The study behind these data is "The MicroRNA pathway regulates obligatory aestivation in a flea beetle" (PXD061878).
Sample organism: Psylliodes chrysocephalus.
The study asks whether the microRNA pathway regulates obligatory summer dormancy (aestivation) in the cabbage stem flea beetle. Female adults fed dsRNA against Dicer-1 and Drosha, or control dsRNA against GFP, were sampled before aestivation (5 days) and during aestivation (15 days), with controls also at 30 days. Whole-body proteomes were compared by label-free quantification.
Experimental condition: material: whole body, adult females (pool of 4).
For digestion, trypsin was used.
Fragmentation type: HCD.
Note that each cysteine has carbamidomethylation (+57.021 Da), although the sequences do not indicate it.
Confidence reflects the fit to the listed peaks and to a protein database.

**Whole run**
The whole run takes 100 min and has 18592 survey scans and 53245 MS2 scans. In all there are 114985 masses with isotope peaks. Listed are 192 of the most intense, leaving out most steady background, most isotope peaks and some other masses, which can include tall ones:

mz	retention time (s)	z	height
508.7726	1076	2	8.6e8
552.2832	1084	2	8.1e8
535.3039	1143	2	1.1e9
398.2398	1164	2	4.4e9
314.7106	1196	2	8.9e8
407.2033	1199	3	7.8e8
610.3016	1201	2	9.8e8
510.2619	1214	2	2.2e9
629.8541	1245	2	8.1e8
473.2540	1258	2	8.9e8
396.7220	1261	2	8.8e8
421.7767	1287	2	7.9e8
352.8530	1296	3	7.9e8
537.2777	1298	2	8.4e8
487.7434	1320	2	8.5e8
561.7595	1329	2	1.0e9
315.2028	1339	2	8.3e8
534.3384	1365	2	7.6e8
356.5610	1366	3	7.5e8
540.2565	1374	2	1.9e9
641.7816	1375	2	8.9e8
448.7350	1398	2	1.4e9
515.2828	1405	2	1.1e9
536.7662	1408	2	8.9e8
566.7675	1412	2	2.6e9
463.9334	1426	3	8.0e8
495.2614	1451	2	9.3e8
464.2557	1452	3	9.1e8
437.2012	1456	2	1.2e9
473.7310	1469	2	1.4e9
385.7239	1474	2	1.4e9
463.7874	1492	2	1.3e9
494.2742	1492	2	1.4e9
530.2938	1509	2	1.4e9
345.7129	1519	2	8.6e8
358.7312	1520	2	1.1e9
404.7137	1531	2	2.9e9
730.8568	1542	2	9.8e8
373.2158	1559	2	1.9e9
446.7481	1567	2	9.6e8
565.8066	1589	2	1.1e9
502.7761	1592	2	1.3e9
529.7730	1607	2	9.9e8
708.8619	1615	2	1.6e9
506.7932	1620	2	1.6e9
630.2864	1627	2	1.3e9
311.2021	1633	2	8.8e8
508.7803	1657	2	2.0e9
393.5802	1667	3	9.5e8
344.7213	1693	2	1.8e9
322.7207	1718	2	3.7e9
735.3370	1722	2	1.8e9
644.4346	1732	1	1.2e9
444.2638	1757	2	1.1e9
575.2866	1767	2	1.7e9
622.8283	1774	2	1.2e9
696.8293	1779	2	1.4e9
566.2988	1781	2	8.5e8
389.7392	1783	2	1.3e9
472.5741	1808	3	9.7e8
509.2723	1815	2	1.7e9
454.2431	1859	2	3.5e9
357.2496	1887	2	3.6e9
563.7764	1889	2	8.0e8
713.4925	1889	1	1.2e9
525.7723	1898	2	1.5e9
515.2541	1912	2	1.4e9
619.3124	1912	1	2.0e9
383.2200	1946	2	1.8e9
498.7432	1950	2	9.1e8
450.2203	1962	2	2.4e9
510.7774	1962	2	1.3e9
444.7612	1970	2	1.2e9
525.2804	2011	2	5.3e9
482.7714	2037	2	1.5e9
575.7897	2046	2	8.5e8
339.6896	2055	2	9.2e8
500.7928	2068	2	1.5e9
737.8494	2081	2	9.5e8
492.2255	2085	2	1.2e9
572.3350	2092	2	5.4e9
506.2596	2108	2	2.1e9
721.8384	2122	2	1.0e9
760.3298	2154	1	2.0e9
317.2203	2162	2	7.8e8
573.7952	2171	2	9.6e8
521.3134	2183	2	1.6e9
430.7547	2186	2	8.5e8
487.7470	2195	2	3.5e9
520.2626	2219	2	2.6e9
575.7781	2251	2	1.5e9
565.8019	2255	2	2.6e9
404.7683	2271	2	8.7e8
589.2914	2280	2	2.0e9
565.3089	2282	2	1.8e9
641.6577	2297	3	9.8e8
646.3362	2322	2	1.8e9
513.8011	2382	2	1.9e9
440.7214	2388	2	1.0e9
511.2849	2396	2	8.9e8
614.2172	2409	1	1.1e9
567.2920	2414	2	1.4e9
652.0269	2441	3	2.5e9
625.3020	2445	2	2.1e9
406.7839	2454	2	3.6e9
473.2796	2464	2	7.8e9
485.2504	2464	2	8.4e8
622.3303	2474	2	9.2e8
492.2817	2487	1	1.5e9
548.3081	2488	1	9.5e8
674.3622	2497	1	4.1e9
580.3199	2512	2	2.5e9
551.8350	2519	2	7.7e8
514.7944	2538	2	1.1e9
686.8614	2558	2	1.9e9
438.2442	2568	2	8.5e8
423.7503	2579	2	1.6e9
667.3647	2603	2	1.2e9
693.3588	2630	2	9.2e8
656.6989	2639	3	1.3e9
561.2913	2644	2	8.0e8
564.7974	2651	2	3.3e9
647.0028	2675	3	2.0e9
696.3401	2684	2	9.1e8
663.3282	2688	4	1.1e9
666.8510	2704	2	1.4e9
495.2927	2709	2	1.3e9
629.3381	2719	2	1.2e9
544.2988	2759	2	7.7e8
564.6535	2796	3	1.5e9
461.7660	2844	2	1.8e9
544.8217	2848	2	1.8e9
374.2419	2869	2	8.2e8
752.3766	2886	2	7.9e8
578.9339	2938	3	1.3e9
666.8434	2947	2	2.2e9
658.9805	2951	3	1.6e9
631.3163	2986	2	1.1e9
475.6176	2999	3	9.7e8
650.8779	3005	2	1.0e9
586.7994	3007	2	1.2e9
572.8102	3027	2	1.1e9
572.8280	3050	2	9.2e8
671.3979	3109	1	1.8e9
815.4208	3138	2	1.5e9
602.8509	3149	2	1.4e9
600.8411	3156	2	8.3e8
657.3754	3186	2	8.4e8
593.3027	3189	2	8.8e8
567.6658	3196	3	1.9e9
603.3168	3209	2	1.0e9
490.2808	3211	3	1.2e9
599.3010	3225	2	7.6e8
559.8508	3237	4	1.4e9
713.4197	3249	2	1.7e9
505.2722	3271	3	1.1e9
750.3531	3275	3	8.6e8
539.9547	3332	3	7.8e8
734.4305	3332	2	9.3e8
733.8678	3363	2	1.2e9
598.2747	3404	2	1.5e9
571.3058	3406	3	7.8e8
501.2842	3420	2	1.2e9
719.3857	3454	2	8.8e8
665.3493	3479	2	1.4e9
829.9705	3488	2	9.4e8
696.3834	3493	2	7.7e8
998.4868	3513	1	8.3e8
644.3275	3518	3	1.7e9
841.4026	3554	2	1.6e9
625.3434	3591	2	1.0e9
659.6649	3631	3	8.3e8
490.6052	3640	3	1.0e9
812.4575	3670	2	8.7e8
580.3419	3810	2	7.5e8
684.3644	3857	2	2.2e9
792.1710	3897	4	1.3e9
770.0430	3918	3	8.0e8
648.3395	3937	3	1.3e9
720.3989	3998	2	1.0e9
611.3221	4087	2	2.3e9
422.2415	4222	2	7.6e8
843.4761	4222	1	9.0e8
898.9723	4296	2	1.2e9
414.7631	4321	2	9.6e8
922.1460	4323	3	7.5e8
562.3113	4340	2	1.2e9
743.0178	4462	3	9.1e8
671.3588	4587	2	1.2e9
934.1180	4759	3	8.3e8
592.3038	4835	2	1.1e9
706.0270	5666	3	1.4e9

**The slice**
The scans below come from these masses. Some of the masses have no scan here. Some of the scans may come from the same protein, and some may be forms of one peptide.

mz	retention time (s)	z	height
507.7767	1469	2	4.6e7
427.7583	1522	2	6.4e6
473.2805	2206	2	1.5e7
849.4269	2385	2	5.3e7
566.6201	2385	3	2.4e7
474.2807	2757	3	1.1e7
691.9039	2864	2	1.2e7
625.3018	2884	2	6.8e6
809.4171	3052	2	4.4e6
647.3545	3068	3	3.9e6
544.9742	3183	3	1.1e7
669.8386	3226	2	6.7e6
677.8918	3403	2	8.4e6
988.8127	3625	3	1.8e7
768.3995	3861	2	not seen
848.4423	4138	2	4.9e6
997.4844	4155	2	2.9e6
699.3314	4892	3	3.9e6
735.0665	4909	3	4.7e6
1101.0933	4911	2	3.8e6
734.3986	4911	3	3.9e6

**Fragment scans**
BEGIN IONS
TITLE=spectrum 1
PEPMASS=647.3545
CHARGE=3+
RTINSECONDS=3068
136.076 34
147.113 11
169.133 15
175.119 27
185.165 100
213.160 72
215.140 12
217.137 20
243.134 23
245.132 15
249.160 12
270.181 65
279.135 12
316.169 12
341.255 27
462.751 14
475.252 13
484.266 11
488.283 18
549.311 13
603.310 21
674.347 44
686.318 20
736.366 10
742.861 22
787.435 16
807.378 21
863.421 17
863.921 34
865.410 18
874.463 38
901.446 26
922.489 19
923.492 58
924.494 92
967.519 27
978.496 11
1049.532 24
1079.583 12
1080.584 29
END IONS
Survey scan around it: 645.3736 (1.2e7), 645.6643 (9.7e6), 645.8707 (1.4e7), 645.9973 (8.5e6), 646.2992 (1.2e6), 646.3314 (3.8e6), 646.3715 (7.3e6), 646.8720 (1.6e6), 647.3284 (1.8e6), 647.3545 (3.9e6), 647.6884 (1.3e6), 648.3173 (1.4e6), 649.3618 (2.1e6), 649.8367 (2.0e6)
Top candidate: NGTKPLLGADVSLADIAER
Confidence: probable
Other possibilities: none
From: AAA+ ATPase domain-containing protein (PSYICH_LOCUS7031, A0A9P0CTB0)
Annotation:
175.119	y1
488.283	y4
603.310	y5
674.347	y6
787.435	y7
874.463	y8
967.519	b10
484.266	b10(2+)

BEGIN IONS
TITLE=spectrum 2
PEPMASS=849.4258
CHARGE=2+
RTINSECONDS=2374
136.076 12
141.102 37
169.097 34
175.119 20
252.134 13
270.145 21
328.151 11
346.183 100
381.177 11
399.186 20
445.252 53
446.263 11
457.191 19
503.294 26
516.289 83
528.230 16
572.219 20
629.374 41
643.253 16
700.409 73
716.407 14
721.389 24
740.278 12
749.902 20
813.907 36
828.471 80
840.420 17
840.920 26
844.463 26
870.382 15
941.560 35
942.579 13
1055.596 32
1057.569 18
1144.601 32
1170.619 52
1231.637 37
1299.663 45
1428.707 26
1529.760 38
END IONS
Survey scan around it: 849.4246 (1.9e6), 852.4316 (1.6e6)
Top candidate: APTEEDNLQALAVGNR
Confidence: confident
Other possibilities: none
From: Serpin domain-containing protein (PSYICH_LOCUS9329, A0A9P0GEL1)
Annotation:
175.119	y1
346.183	y3
445.252	y4
516.289	y5
629.374	y6
700.409	y7
828.471	y8
941.560	y9
1055.596	y10
1170.619	y11
1299.663	y12
1428.707	y13
1529.760	y14
813.907	y15(2+)
169.097	b2
270.145	b3
399.186	b4
528.230	b5
643.253	b6
870.382	b8
252.134	b3-18
381.177	b4-18
740.278	b7-17
141.102	a2
840.420	p-18(2+)
840.920	p-17(2+)
328.151	int PTE
457.191	int PTEE
572.219	int PTEED

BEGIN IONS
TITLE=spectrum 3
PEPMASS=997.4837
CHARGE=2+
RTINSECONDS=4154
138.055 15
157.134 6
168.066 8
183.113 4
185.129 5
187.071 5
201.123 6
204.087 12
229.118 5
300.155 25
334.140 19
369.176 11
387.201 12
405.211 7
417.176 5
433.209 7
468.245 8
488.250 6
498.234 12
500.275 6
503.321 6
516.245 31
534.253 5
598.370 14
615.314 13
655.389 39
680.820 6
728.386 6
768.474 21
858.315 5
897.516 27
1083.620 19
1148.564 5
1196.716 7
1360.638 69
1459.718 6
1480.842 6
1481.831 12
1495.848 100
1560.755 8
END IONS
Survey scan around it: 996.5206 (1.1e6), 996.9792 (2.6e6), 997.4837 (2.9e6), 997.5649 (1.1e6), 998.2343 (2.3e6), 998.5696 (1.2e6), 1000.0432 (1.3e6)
Top candidate: EGFVTVPDTNWEDVGSLK at M+1
Confidence: probable
Other possibilities: none
From: AAA+ ATPase domain-containing protein (PSYICH_LOCUS7031, A0A9P0CTB0)
Annotation:
503.321	y5
1148.564	y10
1360.638	y12
680.820	y12(2+)
1459.718	y13
1560.755	y14
187.071	b2
334.140	b3
433.209	b4
534.253	b5
516.245	b5-18
615.314	b6-18
405.211	a4

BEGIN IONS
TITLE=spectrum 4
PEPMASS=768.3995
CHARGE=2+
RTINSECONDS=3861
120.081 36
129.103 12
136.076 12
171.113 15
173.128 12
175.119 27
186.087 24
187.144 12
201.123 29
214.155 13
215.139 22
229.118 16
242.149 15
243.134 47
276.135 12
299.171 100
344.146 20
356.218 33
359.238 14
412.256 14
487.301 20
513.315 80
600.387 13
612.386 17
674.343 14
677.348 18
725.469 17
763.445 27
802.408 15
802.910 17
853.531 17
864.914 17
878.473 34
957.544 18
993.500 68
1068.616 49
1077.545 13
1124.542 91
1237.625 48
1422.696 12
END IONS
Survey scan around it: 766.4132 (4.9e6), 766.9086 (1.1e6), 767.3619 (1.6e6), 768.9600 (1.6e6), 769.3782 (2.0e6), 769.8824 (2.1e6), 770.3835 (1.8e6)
Top candidate: IGQLMDDYIQALR
Confidence: confident
Other possibilities: none
From: Amyloid-beta-like protein (PSYICH_LOCUS4709, A0A9P0CPX9)
Annotation:
175.119	y1
359.238	y3
487.301	y4
600.387	y5
763.445	y6
878.473	y7
993.500	y8
1124.542	y9
1237.625	y10
1422.696	y12
171.113	b2
299.171	b3
412.256	b4
674.343	y11-18(2+)
186.087	int GQ
214.155	int QL-28
242.149	int QL
136.076	imm Y

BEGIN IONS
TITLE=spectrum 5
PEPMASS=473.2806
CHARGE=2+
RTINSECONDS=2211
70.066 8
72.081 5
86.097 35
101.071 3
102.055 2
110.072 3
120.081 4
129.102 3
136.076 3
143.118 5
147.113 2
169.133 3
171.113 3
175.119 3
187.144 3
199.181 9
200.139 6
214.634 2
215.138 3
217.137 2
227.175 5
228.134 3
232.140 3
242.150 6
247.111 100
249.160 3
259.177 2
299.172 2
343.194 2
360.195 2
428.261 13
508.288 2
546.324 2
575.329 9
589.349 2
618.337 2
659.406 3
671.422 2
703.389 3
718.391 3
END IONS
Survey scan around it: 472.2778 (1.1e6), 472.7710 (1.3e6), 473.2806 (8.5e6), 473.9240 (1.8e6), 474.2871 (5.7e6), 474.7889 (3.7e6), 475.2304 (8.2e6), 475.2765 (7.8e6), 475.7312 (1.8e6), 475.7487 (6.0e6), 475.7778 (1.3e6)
Top candidate: GDILNAITK at M+1
Confidence: unlikely
Other possibilities: none
From: AAA+ ATPase domain-containing protein (PSYICH_LOCUS7031, A0A9P0CTB0), if the peptide is right
Annotation:
147.113	y1
546.324	y5
659.406	y6
129.102	y1-18
86.097	imm L/I

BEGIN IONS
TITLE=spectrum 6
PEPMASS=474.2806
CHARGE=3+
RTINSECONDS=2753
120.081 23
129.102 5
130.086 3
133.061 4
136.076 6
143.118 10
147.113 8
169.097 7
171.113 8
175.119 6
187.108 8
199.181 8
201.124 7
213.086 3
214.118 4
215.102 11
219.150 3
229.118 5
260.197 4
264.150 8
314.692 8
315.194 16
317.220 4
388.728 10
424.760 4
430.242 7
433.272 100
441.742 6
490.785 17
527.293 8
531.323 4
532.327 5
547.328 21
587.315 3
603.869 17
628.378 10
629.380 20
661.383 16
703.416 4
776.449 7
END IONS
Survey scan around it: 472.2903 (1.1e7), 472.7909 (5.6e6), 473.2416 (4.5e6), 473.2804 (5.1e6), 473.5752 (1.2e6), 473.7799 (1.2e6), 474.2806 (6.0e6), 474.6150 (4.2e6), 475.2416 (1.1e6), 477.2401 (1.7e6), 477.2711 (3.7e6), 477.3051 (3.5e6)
Top candidate: VDIIDPAVLRPGR
Confidence: confident
Other possibilities: none
From: AAA+ ATPase domain-containing protein (PSYICH_LOCUS7031, A0A9P0CTB0)
Annotation:
175.119	y1
433.272	y8(2+)
490.785	y9(2+)
547.328	y10(2+)
603.869	y11(2+)
661.383	y12(2+)
215.102	b2
424.760	y8-17(2+)
187.108	a2
143.118	int AV-28
169.097	int PA
171.113	int AV
201.124	int DI-28
213.086	int DP
229.118	int DI

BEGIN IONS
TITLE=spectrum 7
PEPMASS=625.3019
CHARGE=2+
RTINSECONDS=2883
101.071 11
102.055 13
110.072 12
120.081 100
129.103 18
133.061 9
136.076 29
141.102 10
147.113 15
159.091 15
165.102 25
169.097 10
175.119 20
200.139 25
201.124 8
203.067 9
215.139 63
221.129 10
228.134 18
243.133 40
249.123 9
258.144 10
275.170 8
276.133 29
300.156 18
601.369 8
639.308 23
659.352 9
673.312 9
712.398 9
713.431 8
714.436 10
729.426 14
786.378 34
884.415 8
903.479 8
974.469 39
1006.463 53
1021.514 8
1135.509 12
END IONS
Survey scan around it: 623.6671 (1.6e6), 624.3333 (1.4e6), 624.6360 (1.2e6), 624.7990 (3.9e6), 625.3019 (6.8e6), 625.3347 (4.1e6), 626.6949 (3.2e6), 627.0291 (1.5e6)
Top candidate: LEGYFSEFTR at M+1
Confidence: confident
Other possibilities: none
From: Guanine nucleotide-binding protein G(s) subunit alpha (PSYICH_LOCUS11105, A0A9P0CZ64)
Annotation:
175.119	y1
639.308	y5
786.378	y6
1006.463	y8
1135.509	y9
243.133	b2
300.156	b3
215.139	a2
221.129	int FT-28
249.123	int FT
102.055	imm E
120.081	imm F
136.076	imm Y

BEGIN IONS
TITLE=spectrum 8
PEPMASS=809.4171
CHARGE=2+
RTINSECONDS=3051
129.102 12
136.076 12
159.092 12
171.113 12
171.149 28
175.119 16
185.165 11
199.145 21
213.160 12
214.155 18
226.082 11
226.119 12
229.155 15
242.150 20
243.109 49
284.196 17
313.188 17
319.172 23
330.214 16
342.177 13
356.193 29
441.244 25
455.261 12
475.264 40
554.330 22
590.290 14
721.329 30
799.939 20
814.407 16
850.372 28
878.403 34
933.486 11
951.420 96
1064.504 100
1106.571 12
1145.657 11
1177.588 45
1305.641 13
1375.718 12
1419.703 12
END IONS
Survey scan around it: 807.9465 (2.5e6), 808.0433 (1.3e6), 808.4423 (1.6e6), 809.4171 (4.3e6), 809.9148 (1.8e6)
Top candidate: VVNQLLTEMDGVSGR
Confidence: confident
Other possibilities: none
From: AAA+ ATPase domain-containing protein (PSYICH_LOCUS7031, A0A9P0CTB0)
Annotation:
175.119	y1
319.172	y3
475.264	y5
590.290	y6
721.329	y7
850.372	y8
951.420	y9
1064.504	y10
1177.588	y11
1305.641	y12
1419.703	y13
199.145	b2
313.188	b3
441.244	b4
554.330	b5
171.149	a2
214.155	int QL-28
242.150	int QL
243.109	int NQ
342.177	int VNQ
356.193	int NQL
455.261	int VNQL

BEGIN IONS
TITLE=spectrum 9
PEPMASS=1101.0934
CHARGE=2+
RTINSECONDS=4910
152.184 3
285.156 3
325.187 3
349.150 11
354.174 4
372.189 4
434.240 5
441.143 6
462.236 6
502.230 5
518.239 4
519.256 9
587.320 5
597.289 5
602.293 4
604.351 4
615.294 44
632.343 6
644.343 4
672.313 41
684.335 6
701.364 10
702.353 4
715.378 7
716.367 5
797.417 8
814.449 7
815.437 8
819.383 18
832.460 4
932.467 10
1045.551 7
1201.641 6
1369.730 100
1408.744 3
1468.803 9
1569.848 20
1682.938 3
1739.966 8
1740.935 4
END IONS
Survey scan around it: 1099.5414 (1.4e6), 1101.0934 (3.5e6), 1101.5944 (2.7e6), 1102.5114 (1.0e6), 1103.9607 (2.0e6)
Top candidate: FSNLGITVPAGVLLFGPPGCGK
Confidence: confident
Other possibilities: none
From: AAA+ ATPase domain-containing protein (PSYICH_LOCUS7031, A0A9P0CTB0)
Annotation:
518.239	y5
615.294	y6
672.313	y7
819.383	y8
932.467	y9
1045.551	y10
1201.641	y12
1369.730	y14
1468.803	y15
1569.848	y16
1682.938	y17
1739.966	y18
349.150	b3
462.236	b4
519.256	b5
632.343	b6
832.460	b8
502.230	b5-17
715.378	b7-18
716.367	b7-17
814.449	b8-18
815.437	b8-17
434.240	a4
604.351	a6
285.156	int NLG
325.187	int VPAG
372.189	int SNLG

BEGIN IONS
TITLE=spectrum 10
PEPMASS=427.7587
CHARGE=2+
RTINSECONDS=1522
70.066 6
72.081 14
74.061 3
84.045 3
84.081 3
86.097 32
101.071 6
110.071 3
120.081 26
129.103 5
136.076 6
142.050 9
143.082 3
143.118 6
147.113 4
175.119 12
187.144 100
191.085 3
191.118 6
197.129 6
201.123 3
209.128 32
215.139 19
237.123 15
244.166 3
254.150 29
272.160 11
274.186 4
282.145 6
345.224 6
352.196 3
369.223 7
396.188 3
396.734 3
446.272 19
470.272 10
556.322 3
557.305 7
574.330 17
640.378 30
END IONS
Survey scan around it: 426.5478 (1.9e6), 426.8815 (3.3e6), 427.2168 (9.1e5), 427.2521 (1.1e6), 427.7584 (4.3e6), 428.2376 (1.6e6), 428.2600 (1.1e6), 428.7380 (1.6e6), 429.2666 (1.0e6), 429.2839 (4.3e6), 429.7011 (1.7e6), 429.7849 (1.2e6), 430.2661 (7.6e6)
Top candidate: TIGITPPR
Confidence: confident
Other possibilities: none
From: AAA+ ATPase domain-containing protein (PSYICH_LOCUS7031, A0A9P0CTB0)
Annotation:
175.119	y1
369.223	y3
470.272	y4
640.378	y6
215.139	b2
272.160	b3
352.196	y3-17
197.129	b2-18
254.150	b3-18
74.061	a1
187.144	a2
244.166	a3
70.066	imm P
86.097	imm L/I

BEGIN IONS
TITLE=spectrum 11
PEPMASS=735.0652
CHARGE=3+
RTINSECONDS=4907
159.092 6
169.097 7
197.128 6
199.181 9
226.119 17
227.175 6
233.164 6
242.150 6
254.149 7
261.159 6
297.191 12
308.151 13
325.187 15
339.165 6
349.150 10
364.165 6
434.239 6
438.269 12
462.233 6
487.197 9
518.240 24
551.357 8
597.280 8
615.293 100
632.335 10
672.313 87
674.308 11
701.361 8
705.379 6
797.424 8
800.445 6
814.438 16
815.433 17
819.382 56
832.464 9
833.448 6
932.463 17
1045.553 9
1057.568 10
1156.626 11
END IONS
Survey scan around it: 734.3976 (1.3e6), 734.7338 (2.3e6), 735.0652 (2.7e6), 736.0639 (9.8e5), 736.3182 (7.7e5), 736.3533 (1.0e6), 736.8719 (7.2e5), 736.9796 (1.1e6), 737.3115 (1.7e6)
Top candidate: FSNLGITVPAGVLLFGPPGCGK at M+2
Confidence: confident
Other possibilities: none
From: AAA+ ATPase domain-containing protein (PSYICH_LOCUS7031, A0A9P0CTB0)
Annotation:
364.165	y3
518.240	y5
615.293	y6
308.151	y6(2+)
672.313	y7
819.382	y8
932.463	y9
1045.553	y10
349.150	b3
462.233	b4
632.335	b6
832.464	b8
1057.568	b11
1156.626	b12
833.448	y17-17(2+)
814.438	b8-18
815.433	b8-17
434.239	a4
169.097	int PA
197.128	int VP
199.181	int LL-28
226.119	int PAG
227.175	int LL
233.164	int LF-28
261.159	int LF
325.187	int VPAG
438.269	int PAGVL
551.357	int PAGVLL

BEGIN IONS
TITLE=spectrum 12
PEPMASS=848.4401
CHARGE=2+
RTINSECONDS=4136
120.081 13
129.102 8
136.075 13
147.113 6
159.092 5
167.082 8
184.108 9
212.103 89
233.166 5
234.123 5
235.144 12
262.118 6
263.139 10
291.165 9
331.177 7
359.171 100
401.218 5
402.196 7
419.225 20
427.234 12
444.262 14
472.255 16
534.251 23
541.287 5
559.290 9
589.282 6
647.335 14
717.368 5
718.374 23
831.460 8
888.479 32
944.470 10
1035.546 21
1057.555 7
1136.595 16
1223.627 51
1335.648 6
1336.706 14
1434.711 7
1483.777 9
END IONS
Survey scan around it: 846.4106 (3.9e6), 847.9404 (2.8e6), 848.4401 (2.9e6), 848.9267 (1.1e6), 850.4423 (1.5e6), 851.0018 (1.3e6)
Top candidate: PNFISTFGLAIDQGSK at M+1
Confidence: probable
Other possibilities: none
From: Uncharacterized protein (PSYICH_LOCUS13079, A0A9P0DBH1)
Annotation:
147.113	y1
291.165	y3
419.225	y4
534.251	y5
647.335	y6
718.374	y7
831.460	y8
888.479	y9
1035.546	y10
1136.595	y11
1223.627	y12
1336.706	y13
1483.777	y14
212.103	b2
359.171	b3
472.255	b4
559.290	b5
129.102	y1-18
401.218	y4-18
402.196	y4-17
184.108	a2
331.177	a3
444.262	a4
234.123	int NF-28
262.118	int NF
120.081	imm F

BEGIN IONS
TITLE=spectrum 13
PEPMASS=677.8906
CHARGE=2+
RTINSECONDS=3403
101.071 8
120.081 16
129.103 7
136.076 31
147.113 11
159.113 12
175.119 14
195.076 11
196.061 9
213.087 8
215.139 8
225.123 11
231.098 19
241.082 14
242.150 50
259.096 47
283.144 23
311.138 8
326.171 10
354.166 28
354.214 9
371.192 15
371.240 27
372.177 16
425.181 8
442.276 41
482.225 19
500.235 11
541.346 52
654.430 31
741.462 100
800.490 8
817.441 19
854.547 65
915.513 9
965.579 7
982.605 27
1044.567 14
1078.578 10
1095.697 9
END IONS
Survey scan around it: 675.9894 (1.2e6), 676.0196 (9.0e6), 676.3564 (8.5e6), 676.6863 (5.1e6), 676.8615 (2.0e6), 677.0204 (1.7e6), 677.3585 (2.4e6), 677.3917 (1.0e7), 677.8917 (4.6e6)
Top candidate: EELQLSIVAPVR at M+1
Confidence: confident
Other possibilities: none
From: AAA+ ATPase domain-containing protein (PSYICH_LOCUS7031, A0A9P0CTB0)
Annotation:
175.119	y1
371.240	y3
442.276	y4
541.346	y5
654.430	y6
741.462	y7
854.547	y8
982.605	y9
1095.697	y10
259.096	b2
372.177	b3
500.235	b4
354.214	y3-17
965.579	y9-17
241.082	b2-18
354.166	b3-18
482.225	b4-18
231.098	a2
242.150	int LQ
371.192	int ELQ
101.071	imm Q

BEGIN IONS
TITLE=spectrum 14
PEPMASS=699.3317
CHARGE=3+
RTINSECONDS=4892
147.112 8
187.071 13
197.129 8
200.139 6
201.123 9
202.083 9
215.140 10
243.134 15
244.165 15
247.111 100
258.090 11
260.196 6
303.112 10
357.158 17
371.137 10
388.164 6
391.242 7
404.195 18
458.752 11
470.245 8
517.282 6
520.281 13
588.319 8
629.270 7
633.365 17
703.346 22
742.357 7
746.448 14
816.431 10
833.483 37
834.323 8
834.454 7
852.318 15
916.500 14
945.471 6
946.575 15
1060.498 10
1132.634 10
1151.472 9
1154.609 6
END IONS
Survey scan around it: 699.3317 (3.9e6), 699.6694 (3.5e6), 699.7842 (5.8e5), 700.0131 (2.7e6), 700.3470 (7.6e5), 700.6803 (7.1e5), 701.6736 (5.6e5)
Top candidate: NSAPCVIFFDELDALCPK
Confidence: confident
Other possibilities: none
From: AAA+ ATPase domain-containing protein (PSYICH_LOCUS7031, A0A9P0CTB0)
Annotation:
147.112	y1
244.165	y2
404.195	y3
517.282	y4
588.319	y5
703.346	y6
816.431	y7
945.471	y8
1060.498	y9
202.083	b2
629.270	b6
742.357	b7
357.158	int PCV
470.245	int PCVI

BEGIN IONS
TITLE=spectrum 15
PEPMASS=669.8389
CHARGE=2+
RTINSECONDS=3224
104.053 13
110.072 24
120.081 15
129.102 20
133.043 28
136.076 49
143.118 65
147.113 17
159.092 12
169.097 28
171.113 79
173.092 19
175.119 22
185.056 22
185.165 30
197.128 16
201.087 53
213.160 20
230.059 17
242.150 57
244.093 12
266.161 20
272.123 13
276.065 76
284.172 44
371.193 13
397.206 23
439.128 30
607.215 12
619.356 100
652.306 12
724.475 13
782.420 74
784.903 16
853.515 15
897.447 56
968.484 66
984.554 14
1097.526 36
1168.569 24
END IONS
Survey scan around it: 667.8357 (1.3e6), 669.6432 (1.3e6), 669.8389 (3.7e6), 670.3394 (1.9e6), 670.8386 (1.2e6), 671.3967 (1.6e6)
Top candidate: GLAEADYPSLFR
Confidence: confident
Other possibilities: none
From: Lysosomal-associated transmembrane protein 4B (PSYICH_LOCUS2634, A0A9P0G8M5)
Annotation:
175.119	y1
619.356	y5
782.420	y6
897.447	y7
968.484	y8
1097.526	y9
1168.569	y10
171.113	b2
242.150	b3
371.193	b4
143.118	a2
173.092	int AE-28
201.087	int AE
272.123	int AEA
120.081	imm F
136.076	imm Y

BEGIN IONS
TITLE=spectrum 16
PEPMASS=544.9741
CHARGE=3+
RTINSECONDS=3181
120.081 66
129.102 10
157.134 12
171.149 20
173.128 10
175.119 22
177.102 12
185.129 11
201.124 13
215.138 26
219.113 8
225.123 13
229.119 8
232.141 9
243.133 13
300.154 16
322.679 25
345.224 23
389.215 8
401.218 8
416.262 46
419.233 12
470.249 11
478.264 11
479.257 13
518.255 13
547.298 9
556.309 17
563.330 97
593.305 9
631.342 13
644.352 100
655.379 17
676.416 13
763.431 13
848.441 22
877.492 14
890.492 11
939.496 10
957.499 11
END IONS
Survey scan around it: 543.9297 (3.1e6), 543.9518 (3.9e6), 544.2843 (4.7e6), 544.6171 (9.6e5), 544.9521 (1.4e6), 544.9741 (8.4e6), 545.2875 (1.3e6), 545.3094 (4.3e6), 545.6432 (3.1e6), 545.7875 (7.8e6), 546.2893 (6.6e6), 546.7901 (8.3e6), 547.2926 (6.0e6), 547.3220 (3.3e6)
Top candidate: KDIAQVTNSLFALGR
Confidence: likely
Other possibilities: none
Annotation:
175.119	y1
232.141	y2
345.224	y3
416.262	y4
563.330	y5
676.416	y6
877.492	y8
556.309	b5
655.379	b6
957.499	b9
479.257	b9(2+)
939.496	b9-18
470.249	b9-18(2+)
157.134	int IA-28
173.128	int VT-28
185.129	int IA
201.124	int VT
219.113	int FA
229.119	int DI
300.154	int DIA
120.081	imm F

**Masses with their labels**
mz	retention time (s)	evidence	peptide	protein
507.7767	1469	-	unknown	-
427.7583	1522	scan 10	TIGITPPR	AAA+ ATPase domain-containing protein (A0A9P0CTB0)
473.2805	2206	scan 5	GDILNAITK at M+1 (only a guess)	AAA+ ATPase domain-containing protein (A0A9P0CTB0), if the peptide is right
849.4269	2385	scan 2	APTEEDNLQALAVGNR	Serpin domain-containing protein (A0A9P0GEL1)
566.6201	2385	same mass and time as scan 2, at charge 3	APTEEDNLQALAVGNR	Serpin domain-containing protein (A0A9P0GEL1)
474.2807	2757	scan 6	VDIIDPAVLRPGR	AAA+ ATPase domain-containing protein (A0A9P0CTB0)
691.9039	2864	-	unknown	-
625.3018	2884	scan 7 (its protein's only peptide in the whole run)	LEGYFSEFTR at M+1	Guanine nucleotide-binding protein G(s) subunit alpha (A0A9P0CZ64) (rests on one peptide)
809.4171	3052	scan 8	VVNQLLTEMDGVSGR	AAA+ ATPase domain-containing protein (A0A9P0CTB0)
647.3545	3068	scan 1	NGTKPLLGADVSLADIAER	AAA+ ATPase domain-containing protein (A0A9P0CTB0)
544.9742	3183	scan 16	KDIAQVTNSLFALGR (uncertain)	-
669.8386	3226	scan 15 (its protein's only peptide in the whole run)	GLAEADYPSLFR	Lysosomal-associated transmembrane protein 4B (A0A9P0G8M5) (rests on one peptide)
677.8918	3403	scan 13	EELQLSIVAPVR at M+1	AAA+ ATPase domain-containing protein (A0A9P0CTB0)
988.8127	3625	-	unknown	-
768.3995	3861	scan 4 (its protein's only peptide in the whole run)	IGQLMDDYIQALR	Amyloid-beta-like protein (A0A9P0CPX9) (rests on one peptide)
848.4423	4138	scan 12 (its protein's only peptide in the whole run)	PNFISTFGLAIDQGSK at M+1	Uncharacterized protein (A0A9P0DBH1) (rests on one peptide)
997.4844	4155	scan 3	EGFVTVPDTNWEDVGSLK at M+1	AAA+ ATPase domain-containing protein (A0A9P0CTB0)
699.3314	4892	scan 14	NSAPCVIFFDELDALCPK	AAA+ ATPase domain-containing protein (A0A9P0CTB0)
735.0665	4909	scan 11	FSNLGITVPAGVLLFGPPGCGK at M+2	AAA+ ATPase domain-containing protein (A0A9P0CTB0)
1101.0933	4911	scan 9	FSNLGITVPAGVLLFGPPGCGK	AAA+ ATPase domain-containing protein (A0A9P0CTB0)
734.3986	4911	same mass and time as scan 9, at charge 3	FSNLGITVPAGVLLFGPPGCGK	AAA+ ATPase domain-containing protein (A0A9P0CTB0)

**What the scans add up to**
- Scans 1, 3, 6, 8, 9, 10, 11, 13 and 14: 8 peptides of AAA+ ATPase domain-containing protein (PSYICH_LOCUS7031, A0A9P0CTB0). These scans cover residues 221-228, 564-581, 585-596, 601-622, 666-683, 695-709, 721-733 and 758-776 of its 861 residues. Scan 5 may belong here too.